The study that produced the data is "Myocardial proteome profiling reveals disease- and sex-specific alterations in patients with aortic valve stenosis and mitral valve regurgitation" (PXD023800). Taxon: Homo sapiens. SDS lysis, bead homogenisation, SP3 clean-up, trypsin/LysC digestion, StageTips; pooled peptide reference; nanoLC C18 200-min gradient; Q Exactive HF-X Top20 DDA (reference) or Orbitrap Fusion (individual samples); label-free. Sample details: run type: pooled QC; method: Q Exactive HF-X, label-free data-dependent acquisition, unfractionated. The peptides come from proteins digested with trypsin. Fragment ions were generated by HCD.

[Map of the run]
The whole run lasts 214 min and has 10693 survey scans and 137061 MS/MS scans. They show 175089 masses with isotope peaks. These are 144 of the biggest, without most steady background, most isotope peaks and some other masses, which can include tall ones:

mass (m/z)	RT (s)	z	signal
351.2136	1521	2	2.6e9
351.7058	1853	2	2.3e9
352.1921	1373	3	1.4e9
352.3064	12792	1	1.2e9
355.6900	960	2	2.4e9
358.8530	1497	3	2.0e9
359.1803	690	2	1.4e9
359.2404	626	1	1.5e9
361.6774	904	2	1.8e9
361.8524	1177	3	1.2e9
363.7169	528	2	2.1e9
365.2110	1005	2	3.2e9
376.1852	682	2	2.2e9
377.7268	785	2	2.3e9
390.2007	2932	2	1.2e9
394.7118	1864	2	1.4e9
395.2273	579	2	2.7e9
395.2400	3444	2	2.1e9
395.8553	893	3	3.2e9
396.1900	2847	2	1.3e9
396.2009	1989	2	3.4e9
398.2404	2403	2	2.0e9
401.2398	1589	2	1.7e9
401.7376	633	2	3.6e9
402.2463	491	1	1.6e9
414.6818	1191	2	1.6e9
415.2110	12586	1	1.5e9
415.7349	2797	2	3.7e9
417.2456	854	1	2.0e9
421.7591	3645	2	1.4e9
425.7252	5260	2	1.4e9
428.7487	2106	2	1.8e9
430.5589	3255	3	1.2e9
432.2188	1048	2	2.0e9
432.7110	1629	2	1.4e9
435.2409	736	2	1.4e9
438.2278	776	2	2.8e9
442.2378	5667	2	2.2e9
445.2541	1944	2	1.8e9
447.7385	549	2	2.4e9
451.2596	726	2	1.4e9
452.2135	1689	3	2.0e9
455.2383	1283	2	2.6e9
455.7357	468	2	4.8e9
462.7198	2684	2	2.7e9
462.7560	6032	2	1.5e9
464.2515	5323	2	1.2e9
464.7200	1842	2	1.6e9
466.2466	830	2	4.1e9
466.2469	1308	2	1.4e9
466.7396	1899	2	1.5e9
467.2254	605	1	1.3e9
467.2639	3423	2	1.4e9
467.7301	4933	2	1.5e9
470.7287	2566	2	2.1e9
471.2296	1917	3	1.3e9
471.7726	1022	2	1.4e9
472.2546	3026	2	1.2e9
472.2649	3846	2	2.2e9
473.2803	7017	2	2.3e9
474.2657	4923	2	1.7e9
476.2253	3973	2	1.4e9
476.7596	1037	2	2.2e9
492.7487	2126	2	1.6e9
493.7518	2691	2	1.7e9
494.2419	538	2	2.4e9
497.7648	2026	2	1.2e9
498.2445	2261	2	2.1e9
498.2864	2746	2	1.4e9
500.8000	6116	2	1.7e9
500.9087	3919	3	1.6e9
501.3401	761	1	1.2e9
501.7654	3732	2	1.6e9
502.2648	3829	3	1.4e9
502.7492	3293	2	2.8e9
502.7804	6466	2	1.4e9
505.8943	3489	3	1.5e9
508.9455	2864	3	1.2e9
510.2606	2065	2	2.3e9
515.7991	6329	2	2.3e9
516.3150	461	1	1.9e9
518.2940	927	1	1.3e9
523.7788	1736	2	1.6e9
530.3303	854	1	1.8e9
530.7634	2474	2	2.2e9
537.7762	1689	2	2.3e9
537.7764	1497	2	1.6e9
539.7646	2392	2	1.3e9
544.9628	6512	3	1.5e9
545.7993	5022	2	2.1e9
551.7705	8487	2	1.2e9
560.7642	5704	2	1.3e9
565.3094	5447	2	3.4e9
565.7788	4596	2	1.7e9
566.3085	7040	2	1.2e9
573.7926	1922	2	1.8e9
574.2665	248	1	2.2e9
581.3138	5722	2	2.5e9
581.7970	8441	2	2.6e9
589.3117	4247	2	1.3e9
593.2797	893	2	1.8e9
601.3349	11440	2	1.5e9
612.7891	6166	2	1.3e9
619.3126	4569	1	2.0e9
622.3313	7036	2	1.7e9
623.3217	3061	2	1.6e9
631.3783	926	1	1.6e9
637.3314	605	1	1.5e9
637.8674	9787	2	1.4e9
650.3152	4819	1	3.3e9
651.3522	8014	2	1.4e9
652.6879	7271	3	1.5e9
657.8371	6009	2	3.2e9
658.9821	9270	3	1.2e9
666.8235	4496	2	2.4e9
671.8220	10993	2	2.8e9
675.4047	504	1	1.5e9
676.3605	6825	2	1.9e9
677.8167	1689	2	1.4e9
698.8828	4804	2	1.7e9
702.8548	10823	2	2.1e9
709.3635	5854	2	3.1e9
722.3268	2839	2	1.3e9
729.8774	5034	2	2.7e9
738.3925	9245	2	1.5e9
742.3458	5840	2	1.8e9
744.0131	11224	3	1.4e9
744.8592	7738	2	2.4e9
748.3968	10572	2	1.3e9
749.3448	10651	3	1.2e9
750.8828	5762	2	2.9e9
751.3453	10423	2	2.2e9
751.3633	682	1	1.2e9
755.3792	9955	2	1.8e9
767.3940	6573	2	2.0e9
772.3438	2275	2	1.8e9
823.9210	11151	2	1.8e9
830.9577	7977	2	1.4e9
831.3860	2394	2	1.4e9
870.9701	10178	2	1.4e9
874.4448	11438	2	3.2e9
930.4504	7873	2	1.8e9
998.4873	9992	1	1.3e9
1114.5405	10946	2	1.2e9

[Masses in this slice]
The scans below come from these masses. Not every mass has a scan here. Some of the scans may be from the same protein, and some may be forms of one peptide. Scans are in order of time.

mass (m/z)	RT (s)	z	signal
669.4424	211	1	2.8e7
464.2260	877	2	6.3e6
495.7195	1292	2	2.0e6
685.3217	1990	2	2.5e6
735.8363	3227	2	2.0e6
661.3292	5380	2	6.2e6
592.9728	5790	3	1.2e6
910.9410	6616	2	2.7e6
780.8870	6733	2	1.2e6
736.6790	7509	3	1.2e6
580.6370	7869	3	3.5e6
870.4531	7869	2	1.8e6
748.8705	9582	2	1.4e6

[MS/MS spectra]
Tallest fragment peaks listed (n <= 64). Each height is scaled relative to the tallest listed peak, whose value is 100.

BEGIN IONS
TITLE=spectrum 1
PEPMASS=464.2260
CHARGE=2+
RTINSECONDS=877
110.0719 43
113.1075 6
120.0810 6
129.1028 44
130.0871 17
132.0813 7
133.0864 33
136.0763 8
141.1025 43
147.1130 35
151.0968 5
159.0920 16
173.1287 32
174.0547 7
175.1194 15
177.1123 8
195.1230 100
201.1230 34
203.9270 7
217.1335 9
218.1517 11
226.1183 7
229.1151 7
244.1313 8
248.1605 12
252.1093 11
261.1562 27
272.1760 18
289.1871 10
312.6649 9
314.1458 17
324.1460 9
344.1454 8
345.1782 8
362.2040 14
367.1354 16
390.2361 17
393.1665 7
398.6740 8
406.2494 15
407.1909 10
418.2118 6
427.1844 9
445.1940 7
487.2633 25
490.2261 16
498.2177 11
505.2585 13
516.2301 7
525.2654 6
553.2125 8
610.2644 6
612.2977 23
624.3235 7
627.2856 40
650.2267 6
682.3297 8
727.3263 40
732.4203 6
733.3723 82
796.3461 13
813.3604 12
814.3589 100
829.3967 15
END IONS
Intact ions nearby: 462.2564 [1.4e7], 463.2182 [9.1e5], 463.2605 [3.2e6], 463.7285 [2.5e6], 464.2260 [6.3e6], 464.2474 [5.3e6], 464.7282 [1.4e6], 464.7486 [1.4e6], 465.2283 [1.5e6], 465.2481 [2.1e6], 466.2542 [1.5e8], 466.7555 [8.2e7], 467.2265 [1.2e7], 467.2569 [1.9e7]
Interpretation: ISDSYNTK (confidence 99%)
Protein: Isoform 6 of Titin (TTN, Q8WZ42-6)
Labelled peaks: y1 at 147.11, y2 at 248.16, y3 at 362.20, y4 at 525.27, y5 at 612.30, y6 at 727.33, y7 at 814.36, b2 at 201.12, y1-H2O at 129.10, y1-NH3 at 130.09, y3-NH3 at 345.18, y7-H2O at 796.35, y7-H2O 2+ at 398.67, a2 at 173.13, Imm-Y at 136.08

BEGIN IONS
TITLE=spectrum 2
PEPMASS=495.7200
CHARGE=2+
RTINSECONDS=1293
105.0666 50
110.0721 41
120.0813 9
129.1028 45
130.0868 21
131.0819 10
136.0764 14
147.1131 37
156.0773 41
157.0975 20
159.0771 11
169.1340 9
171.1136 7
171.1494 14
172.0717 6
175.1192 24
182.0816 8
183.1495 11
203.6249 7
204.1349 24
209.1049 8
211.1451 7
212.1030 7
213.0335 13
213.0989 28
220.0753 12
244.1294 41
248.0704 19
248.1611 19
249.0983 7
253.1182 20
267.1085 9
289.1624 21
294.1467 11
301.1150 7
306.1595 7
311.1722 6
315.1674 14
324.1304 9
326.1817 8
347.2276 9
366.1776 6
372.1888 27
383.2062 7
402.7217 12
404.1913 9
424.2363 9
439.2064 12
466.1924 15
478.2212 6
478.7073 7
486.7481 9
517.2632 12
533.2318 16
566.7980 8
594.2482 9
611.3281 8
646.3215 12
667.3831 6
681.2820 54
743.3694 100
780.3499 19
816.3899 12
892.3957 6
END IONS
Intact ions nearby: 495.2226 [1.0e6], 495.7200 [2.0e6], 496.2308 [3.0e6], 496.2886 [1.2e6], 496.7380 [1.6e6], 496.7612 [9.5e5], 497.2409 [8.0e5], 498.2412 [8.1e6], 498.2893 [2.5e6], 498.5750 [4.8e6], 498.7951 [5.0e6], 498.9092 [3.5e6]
Interpretation: SC[+57.0215]PLEN[+0.9840]GGR (confidence 99%)
Protein: Isoform 6 of Titin (TTN, Q8WZ42-6)
Labelled peaks: y1 at 175.12, y3 at 289.16, y4 at 404.19, y5 at 533.23, y6 at 646.32, y7 at 743.37, y7 2+ at 372.19, b2 at 248.07, a2 at 220.08

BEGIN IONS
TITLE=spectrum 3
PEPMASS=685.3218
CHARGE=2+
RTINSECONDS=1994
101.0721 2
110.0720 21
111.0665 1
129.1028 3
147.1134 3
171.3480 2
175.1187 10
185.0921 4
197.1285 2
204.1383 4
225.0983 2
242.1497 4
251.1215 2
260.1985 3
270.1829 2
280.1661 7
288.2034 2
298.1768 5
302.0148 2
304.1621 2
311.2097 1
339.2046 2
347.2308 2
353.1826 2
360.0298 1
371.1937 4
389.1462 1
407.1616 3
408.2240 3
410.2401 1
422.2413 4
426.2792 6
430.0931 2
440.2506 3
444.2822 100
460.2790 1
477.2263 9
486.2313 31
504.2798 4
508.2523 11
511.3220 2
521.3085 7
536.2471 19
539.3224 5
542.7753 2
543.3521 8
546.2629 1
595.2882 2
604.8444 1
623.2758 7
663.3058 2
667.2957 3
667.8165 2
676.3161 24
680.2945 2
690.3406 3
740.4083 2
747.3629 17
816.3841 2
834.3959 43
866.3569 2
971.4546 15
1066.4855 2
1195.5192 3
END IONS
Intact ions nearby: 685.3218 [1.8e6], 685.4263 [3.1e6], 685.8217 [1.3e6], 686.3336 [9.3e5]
Interpretation: [-17.0265]-QSSIHSGGETVER (confidence 99%)
Protein: Isoform 6 of Titin (TTN, Q8WZ42-6)
Labelled peaks: y1 at 175.12, y2 at 304.16, y4 at 504.28, y6 at 690.34, y7 at 747.36, y8 at 834.40, y9 at 971.45, y9 2+ at 486.23, y10 2+ at 542.78, b5 at 536.25, b6 at 623.28, b7 at 680.29, b9 at 866.36, b11 at 1066.49, b12 at 1195.52, y8-H2O at 816.38, y9-H2O 2+ at 477.23, a5 at 508.25, a6 at 595.29, precursor-H2O 2+ at 676.32, internal-HS at 225.10, Imm-Q at 101.07, Imm-H at 110.07

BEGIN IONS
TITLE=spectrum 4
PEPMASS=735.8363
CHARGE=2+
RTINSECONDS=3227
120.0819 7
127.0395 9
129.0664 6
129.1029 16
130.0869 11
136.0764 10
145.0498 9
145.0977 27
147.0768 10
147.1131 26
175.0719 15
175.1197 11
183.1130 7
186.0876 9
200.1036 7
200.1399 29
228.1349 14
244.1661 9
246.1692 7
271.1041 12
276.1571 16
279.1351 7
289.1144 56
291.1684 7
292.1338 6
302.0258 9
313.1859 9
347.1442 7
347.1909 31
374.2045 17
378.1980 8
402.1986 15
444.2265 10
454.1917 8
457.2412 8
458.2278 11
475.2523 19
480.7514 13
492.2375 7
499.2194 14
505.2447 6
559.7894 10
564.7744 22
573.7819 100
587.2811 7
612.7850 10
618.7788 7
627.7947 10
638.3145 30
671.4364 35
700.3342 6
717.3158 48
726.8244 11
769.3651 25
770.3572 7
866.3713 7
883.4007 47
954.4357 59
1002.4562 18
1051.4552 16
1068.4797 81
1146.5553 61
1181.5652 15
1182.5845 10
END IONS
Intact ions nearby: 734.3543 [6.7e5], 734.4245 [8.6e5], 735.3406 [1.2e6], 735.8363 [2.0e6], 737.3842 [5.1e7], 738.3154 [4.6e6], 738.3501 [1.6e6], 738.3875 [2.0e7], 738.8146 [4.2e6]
Interpretation: SSNLNANMYQAEK with an M+1 precursor (confidence 90%)
Protein: Isoform 6 of Titin (TTN, Q8WZ42-6)
Labelled peaks: y1 at 147.11, y2 at 276.16, y3 at 347.19, y4 at 475.25, y5 at 638.31, y6 at 769.37, y7 at 883.40, y8 at 954.44, y9 at 1068.48, y10 at 1181.57, b2 at 175.07, b3 at 289.11, b4 at 402.20, b6 at 587.28, y1-H2O at 129.10, y1-NH3 at 130.09, y4-H2O at 457.24, y4-NH3 at 458.23, y7-NH3 at 866.37, y9-NH3 at 1051.46, b3-H2O at 271.10, b5-NH3 at 499.22, a2 at 147.08, a4 at 374.20, precursor-NH3 2+ at 726.82, internal-NA at 186.09, internal-QA at 200.10, internal-NL-CO at 200.14, internal-NL at 228.13, Imm-Y at 136.08

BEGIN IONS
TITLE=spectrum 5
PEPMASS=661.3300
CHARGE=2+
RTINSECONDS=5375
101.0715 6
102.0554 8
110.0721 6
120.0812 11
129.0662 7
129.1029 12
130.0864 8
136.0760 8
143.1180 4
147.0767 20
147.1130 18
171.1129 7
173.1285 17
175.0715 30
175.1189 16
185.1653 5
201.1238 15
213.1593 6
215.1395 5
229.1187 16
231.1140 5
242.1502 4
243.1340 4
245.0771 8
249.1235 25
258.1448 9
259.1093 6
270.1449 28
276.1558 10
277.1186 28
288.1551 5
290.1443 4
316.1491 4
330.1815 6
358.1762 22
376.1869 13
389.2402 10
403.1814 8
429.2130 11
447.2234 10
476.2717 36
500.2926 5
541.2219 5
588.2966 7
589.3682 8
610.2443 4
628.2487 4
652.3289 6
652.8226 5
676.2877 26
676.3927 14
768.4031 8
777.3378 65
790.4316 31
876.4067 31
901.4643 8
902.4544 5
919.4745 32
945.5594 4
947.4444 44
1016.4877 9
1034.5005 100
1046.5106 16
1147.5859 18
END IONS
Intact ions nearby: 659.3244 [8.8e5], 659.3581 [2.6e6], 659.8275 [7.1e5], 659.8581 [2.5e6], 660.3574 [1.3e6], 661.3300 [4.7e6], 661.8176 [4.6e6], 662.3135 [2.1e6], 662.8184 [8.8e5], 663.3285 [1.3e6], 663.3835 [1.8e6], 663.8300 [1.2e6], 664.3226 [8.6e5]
Interpretation: SSIDENSISLEK (confidence 99%)
Protein: Isoform 6 of Titin (TTN, Q8WZ42-6)
Labelled peaks: y1 at 147.11, y2 at 276.16, y3 at 389.24, y4 at 476.27, y6 at 676.39, y7 at 790.43, y8 at 919.47, y9 at 1034.50, y10 at 1147.59, b2 at 175.07, b3 at 288.16, b4 at 403.18, b10 at 1046.51, y1-H2O at 129.10, y1-NH3 at 130.09, y2-H2O at 258.14, y6-NH3 2+ at 330.18, y8-H2O at 901.46, y8-NH3 at 902.45, y9-H2O at 1016.49, b3-H2O at 270.14, a2 at 147.08, precursor-H2O 2+ at 652.33, internal-SI-CO at 173.13, internal-SI at 201.12, internal-LE-CO at 215.14, internal-ID at 229.12, internal-LE at 243.13, internal-DE at 245.08, internal-SID at 316.15, Imm-E at 102.06

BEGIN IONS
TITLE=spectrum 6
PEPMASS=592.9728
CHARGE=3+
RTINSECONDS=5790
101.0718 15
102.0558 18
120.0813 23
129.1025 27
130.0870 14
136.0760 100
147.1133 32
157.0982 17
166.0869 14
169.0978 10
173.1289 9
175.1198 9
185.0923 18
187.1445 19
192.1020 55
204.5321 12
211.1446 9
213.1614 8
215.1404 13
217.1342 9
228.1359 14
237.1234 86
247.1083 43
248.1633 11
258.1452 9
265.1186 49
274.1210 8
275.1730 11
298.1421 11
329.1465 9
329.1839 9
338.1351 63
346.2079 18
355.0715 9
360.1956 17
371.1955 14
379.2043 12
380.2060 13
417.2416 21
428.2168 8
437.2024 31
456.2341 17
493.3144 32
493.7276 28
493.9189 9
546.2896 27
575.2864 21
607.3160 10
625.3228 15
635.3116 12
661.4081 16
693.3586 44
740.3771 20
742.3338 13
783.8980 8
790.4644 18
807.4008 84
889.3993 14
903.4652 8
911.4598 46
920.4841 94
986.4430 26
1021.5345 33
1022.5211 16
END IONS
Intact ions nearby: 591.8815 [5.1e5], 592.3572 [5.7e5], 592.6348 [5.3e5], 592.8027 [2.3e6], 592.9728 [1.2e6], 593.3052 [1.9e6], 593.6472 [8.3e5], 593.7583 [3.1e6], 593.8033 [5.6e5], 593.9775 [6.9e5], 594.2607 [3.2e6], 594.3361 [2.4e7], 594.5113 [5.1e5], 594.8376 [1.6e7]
Interpretation: IPSPETLQPDTHNISK (confidence 90%)
Protein: Isoform 6 of Titin (TTN, Q8WZ42-6)
Labelled peaks: y1 at 147.11, y8 at 911.46, y8 2+ at 456.23, y13 2+ at 740.38, y13 3+ at 493.92, y14 2+ at 783.90, b2 at 211.14, b6 at 625.32, y1-H2O at 129.10, y1-NH3 at 130.09, b6-H2O at 607.32, b15-NH3 2+ at 807.40, Imm-Q at 101.07, Imm-E at 102.06
Apparently also in the isolation window: YTLNFEAAQK/2 at m/z 592.80, with b2 at 265.12, y2 at 275.17, y3 at 346.21, y5 at 546.29, y6 at 693.36, y8 at 920.48, y9 at 1021.53

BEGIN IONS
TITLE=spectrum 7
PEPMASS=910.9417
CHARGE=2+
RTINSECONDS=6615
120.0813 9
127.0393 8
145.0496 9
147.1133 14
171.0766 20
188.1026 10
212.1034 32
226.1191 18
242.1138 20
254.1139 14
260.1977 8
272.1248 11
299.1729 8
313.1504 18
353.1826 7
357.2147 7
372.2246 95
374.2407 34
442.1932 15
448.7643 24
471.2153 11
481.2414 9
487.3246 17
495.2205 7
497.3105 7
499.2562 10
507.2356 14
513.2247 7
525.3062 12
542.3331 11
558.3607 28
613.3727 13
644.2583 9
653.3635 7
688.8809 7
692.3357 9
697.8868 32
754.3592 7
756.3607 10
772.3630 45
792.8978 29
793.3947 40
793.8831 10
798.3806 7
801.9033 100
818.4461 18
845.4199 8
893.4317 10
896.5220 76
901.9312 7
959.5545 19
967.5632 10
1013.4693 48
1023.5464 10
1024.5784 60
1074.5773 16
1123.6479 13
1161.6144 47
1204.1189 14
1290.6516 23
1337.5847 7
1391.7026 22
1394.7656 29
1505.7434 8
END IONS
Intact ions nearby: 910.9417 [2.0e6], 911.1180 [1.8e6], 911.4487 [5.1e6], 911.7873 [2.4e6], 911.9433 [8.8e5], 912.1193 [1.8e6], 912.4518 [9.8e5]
Interpretation: MSPNTESDSSNIAINLK (confidence 99%)
Protein: Isoform 6 of Titin (TTN, Q8WZ42-6)
Labelled peaks: y1 at 147.11, y2 at 260.20, y3 at 374.24, y4 at 487.32, y5 at 558.36, y9 at 959.55, y10 at 1074.58, y11 at 1161.61, y12 at 1290.65, y13 at 1391.70, y14 at 1505.74, y15 2+ at 801.90, y16 2+ at 845.42, y3-NH3 at 357.21, y15-H2O 2+ at 792.90, y15-NH3 2+ at 793.39, precursor-H2O 2+ at 901.93, internal-NIA at 299.17, internal-PNT at 313.15, internal-PNTE at 442.19

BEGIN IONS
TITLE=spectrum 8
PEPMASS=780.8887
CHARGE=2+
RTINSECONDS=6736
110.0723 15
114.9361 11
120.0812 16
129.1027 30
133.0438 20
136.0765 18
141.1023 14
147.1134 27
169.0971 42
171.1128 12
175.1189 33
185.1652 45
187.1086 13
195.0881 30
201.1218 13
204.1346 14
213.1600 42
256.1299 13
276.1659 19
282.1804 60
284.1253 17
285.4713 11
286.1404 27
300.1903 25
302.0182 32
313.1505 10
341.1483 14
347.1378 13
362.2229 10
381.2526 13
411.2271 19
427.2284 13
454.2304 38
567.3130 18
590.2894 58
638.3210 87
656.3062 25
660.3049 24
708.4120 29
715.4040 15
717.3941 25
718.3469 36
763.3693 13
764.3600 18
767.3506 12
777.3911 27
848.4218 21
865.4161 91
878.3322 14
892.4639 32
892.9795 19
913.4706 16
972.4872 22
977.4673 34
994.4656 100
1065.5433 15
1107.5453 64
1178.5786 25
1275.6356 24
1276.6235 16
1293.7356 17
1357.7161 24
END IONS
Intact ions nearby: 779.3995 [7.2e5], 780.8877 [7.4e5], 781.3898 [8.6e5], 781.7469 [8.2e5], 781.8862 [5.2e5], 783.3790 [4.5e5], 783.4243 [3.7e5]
Interpretation: IGDPALEFQGQETR (confidence 99%)
Protein: Isoform 6 of Titin (TTN, Q8WZ42-6)
Labelled peaks: y1 at 175.12, y2 at 276.17, y5 at 590.29, y6 at 718.35, y7 at 865.42, y8 at 994.47, y9 at 1107.55, y10 at 1178.58, y11 at 1275.64, y11 2+ at 638.32, b2 at 171.11, b3 at 286.14, b5 at 454.23, b6 at 567.31, internal-PAL at 282.18, internal-DPA at 284.13, internal-GDPA at 341.15, internal-PALE at 411.23, Imm-F at 120.08

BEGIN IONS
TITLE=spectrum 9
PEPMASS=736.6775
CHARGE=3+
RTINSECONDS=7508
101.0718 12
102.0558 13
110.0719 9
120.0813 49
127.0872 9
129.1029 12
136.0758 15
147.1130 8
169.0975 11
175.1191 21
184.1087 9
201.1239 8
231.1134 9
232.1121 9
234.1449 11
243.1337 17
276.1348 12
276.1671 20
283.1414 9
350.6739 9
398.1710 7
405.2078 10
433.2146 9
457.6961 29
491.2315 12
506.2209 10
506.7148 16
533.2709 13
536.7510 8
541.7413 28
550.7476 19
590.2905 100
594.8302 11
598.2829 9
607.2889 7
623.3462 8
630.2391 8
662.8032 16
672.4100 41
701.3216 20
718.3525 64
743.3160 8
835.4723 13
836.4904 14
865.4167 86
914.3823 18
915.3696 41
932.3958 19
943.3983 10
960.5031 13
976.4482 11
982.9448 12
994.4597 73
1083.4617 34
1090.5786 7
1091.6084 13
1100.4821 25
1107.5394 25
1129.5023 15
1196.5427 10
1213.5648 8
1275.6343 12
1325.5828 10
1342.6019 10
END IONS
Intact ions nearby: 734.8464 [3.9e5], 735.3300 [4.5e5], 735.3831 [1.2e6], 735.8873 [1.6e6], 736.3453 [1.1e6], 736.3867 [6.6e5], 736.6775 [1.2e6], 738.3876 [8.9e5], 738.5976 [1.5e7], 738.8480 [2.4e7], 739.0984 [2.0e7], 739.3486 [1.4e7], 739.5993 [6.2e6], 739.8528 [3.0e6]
Interpretation: QMYSHIGDPALEFQGQETR with an M+1 precursor (confidence 99%)
Protein: Isoform 6 of Titin (TTN, Q8WZ42-6)
Labelled peaks: y1 at 175.12, y2 at 276.17, y3 at 405.21, y4 at 533.27, y5 at 590.29, y6 at 718.35, y7 at 865.42, y7 2+ at 433.21, y8 at 994.46, y9 at 1107.54, y11 at 1275.63, b8 at 932.40, b10 at 1100.48, b10 2+ at 550.75, b11 at 1213.56, b11 2+ at 607.29, b12 at 1342.60, y6-NH3 at 701.32, y6-H2O 2+ at 350.67, y8-H2O at 976.45, b5-NH3 at 630.24, b6-NH3 at 743.32, b8-H2O at 914.38, b8-NH3 at 915.37, b8-H2O 2+ at 457.70, b9-H2O 2+ at 506.22, b9-NH3 2+ at 506.71, b10-NH3 at 1083.46, b10-H2O 2+ at 541.74, b11-NH3 at 1196.54, b11-H2O 2+ at 598.28, b12-NH3 at 1325.58, b12-H2O 2+ at 662.80, a1 at 101.07, a2 at 232.11, internal-PA at 169.10, internal-LE at 243.13, internal-FQ at 276.13, Imm-E at 102.06, Imm-H at 110.07, Imm-F at 120.08, Imm-Y at 136.08

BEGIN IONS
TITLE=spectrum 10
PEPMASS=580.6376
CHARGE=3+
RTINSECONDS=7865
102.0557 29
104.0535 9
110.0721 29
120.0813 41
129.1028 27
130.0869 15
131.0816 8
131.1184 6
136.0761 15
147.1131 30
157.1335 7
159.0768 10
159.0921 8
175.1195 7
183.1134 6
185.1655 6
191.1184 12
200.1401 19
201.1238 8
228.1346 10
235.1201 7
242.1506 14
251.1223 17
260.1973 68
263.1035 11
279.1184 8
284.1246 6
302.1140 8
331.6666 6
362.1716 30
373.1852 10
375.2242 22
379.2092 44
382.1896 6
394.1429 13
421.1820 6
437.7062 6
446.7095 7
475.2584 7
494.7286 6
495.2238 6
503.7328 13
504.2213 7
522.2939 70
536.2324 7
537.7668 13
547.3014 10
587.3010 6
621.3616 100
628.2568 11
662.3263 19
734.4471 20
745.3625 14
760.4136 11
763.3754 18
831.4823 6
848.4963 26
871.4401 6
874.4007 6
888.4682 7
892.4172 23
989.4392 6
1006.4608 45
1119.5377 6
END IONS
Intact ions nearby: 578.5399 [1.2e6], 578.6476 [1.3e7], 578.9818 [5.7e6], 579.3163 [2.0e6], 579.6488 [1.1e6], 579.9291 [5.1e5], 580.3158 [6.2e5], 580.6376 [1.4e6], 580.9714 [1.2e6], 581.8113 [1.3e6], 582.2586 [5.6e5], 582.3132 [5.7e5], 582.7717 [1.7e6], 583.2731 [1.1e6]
Interpretation: IQHPADTENIVFDLK (confidence 99%)
Protein: Isoform 6 of Titin (TTN, Q8WZ42-6)
Labelled peaks: y1 at 147.11, y2 at 260.20, y3 at 375.22, y4 at 522.29, y5 at 621.36, y6 at 734.45, y7 at 848.50, b2 at 242.15, b3 at 379.21, b5 at 547.30, b6 at 662.33, b6 2+ at 331.67, b7 at 763.38, b7 2+ at 382.19, b8 at 892.42, b8 2+ at 446.71, b9 at 1006.46, b9 2+ at 503.73, b10 at 1119.54, y1-H2O at 129.10, y1-NH3 at 130.09, b7-H2O at 745.36, b7-H2O 2+ at 373.19, b8-H2O at 874.40, b8-H2O 2+ at 437.71, b9-NH3 at 989.44, b9-H2O 2+ at 494.73, b9-NH3 2+ at 495.22, internal-NI-CO at 200.14, internal-NI at 228.13, internal-HP at 235.12, internal-FD at 263.10, internal-PAD at 284.12, internal-VFD at 362.17, internal-HPAD at 421.18, internal-IVFD at 475.26, internal-PADTEN at 628.26, Imm-E at 102.06, Imm-H at 110.07, Imm-F at 120.08

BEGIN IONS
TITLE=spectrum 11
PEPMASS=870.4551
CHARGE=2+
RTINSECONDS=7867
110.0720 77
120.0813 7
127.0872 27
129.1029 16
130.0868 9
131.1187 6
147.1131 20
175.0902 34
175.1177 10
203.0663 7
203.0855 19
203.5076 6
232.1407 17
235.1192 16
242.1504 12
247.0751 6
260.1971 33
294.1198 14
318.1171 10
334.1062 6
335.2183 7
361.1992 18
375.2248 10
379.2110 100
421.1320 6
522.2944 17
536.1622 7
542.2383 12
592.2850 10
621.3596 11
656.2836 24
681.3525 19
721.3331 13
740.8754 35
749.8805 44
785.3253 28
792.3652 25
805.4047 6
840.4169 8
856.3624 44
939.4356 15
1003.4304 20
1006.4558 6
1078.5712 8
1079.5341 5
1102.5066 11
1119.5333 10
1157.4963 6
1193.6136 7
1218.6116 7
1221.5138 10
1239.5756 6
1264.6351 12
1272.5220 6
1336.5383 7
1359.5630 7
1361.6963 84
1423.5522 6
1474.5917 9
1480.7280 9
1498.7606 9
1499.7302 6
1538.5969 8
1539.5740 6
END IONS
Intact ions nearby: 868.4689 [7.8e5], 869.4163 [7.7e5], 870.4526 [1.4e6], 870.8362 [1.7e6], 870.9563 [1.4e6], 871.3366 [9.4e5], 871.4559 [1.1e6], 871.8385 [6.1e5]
Same neutral mass as scan 10, at another charge and at about the same time. The peaks in common include that scan's b3, b9, b10, y1, y2, y3, y4 and y5.
Interpretation: IQHPADTENIVFDLK (confidence 99%)
Protein: Isoform 6 of Titin (TTN, Q8WZ42-6)
Labelled peaks: y1 at 147.11, y2 at 260.20, y3 at 375.22, y4 at 522.29, y5 at 621.36, y9 at 1078.57, y10 at 1193.61, y11 at 1264.64, y12 at 1361.70, y12 2+ at 681.35, y13 at 1498.76, y13 2+ at 749.88, b2 at 242.15, b3 at 379.21, b9 at 1006.46, b10 at 1119.53, b11 at 1218.61, b13 at 1480.73, y1-H2O at 129.10, y1-NH3 at 130.09, y13-H2O 2+ at 740.88, y14-NH3 2+ at 805.40, b3-H2O at 361.20, b10-NH3 at 1102.51, internal-HP at 235.12, Imm-H at 110.07, Imm-F at 120.08

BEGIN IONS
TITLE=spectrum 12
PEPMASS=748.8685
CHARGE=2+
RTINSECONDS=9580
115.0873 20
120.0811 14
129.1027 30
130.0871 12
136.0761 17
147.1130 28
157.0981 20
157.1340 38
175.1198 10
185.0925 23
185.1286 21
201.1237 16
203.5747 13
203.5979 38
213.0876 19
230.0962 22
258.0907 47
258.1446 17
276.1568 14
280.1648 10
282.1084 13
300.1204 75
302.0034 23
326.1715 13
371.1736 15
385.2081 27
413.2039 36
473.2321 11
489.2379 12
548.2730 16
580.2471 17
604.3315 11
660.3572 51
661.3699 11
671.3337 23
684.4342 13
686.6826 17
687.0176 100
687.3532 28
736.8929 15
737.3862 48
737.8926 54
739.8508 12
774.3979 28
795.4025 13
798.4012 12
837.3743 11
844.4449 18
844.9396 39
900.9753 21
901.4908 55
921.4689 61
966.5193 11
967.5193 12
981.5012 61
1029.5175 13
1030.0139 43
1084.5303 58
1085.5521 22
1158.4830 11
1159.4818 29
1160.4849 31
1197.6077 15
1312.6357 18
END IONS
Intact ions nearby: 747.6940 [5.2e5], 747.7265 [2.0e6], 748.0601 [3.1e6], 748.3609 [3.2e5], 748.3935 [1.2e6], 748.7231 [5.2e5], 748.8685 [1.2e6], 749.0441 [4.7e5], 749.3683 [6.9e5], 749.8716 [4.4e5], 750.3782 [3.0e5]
Interpretation: SPDLYFNPSDITK (confidence 99%)
Protein: Isoform 6 of Titin (TTN, Q8WZ42-6)
Labelled peaks: y1 at 147.11, y6 at 660.36, y7 at 774.40, y8 at 921.47, y9 at 1084.53, y10 at 1197.61, y11 at 1312.64, b2 at 185.09, b3 at 300.12, b4 at 413.20, b7 at 837.37, y1-H2O at 129.10, y1-NH3 at 130.09, b3-H2O at 282.11, a2 at 157.10, a4 at 385.21, internal-PDL at 326.17, internal-PDLY at 489.24, Imm-F at 120.08, Imm-Y at 136.08

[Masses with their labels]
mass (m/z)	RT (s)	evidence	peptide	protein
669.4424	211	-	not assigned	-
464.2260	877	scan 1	ISDSYNTK	TTN
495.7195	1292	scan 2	SC[+57.0215]PLEN[+0.9840]GGR	TTN
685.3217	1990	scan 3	[-17.0265]-QSSIHSGGETVER	TTN
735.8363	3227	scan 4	SSNLNANMYQAEK with an M+1 precursor	TTN
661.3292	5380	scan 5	SSIDENSISLEK	TTN
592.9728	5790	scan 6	IPSPETLQPDTHNISK	TTN
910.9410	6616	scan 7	MSPNTESDSSNIAINLK	TTN
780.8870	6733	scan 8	IGDPALEFQGQETR	TTN
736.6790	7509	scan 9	QMYSHIGDPALEFQGQETR with an M+1 precursor	TTN
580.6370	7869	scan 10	IQHPADTENIVFDLK	TTN
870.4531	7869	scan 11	IQHPADTENIVFDLK	TTN
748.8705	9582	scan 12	SPDLYFNPSDITK	TTN

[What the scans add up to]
- Scans 1, 2, 3, 4, 5, 6, 7, 8, 9, 10, 11 and 12: 11 peptides of Isoform 6 of Titin (TTN, Q8WZ42-6). These scans cover residues 4427-4434, 4504-4533, 4605-4638, 4649-4664, 4691-4702, 4752-4760 and 5002-5027 of its 5604 residues.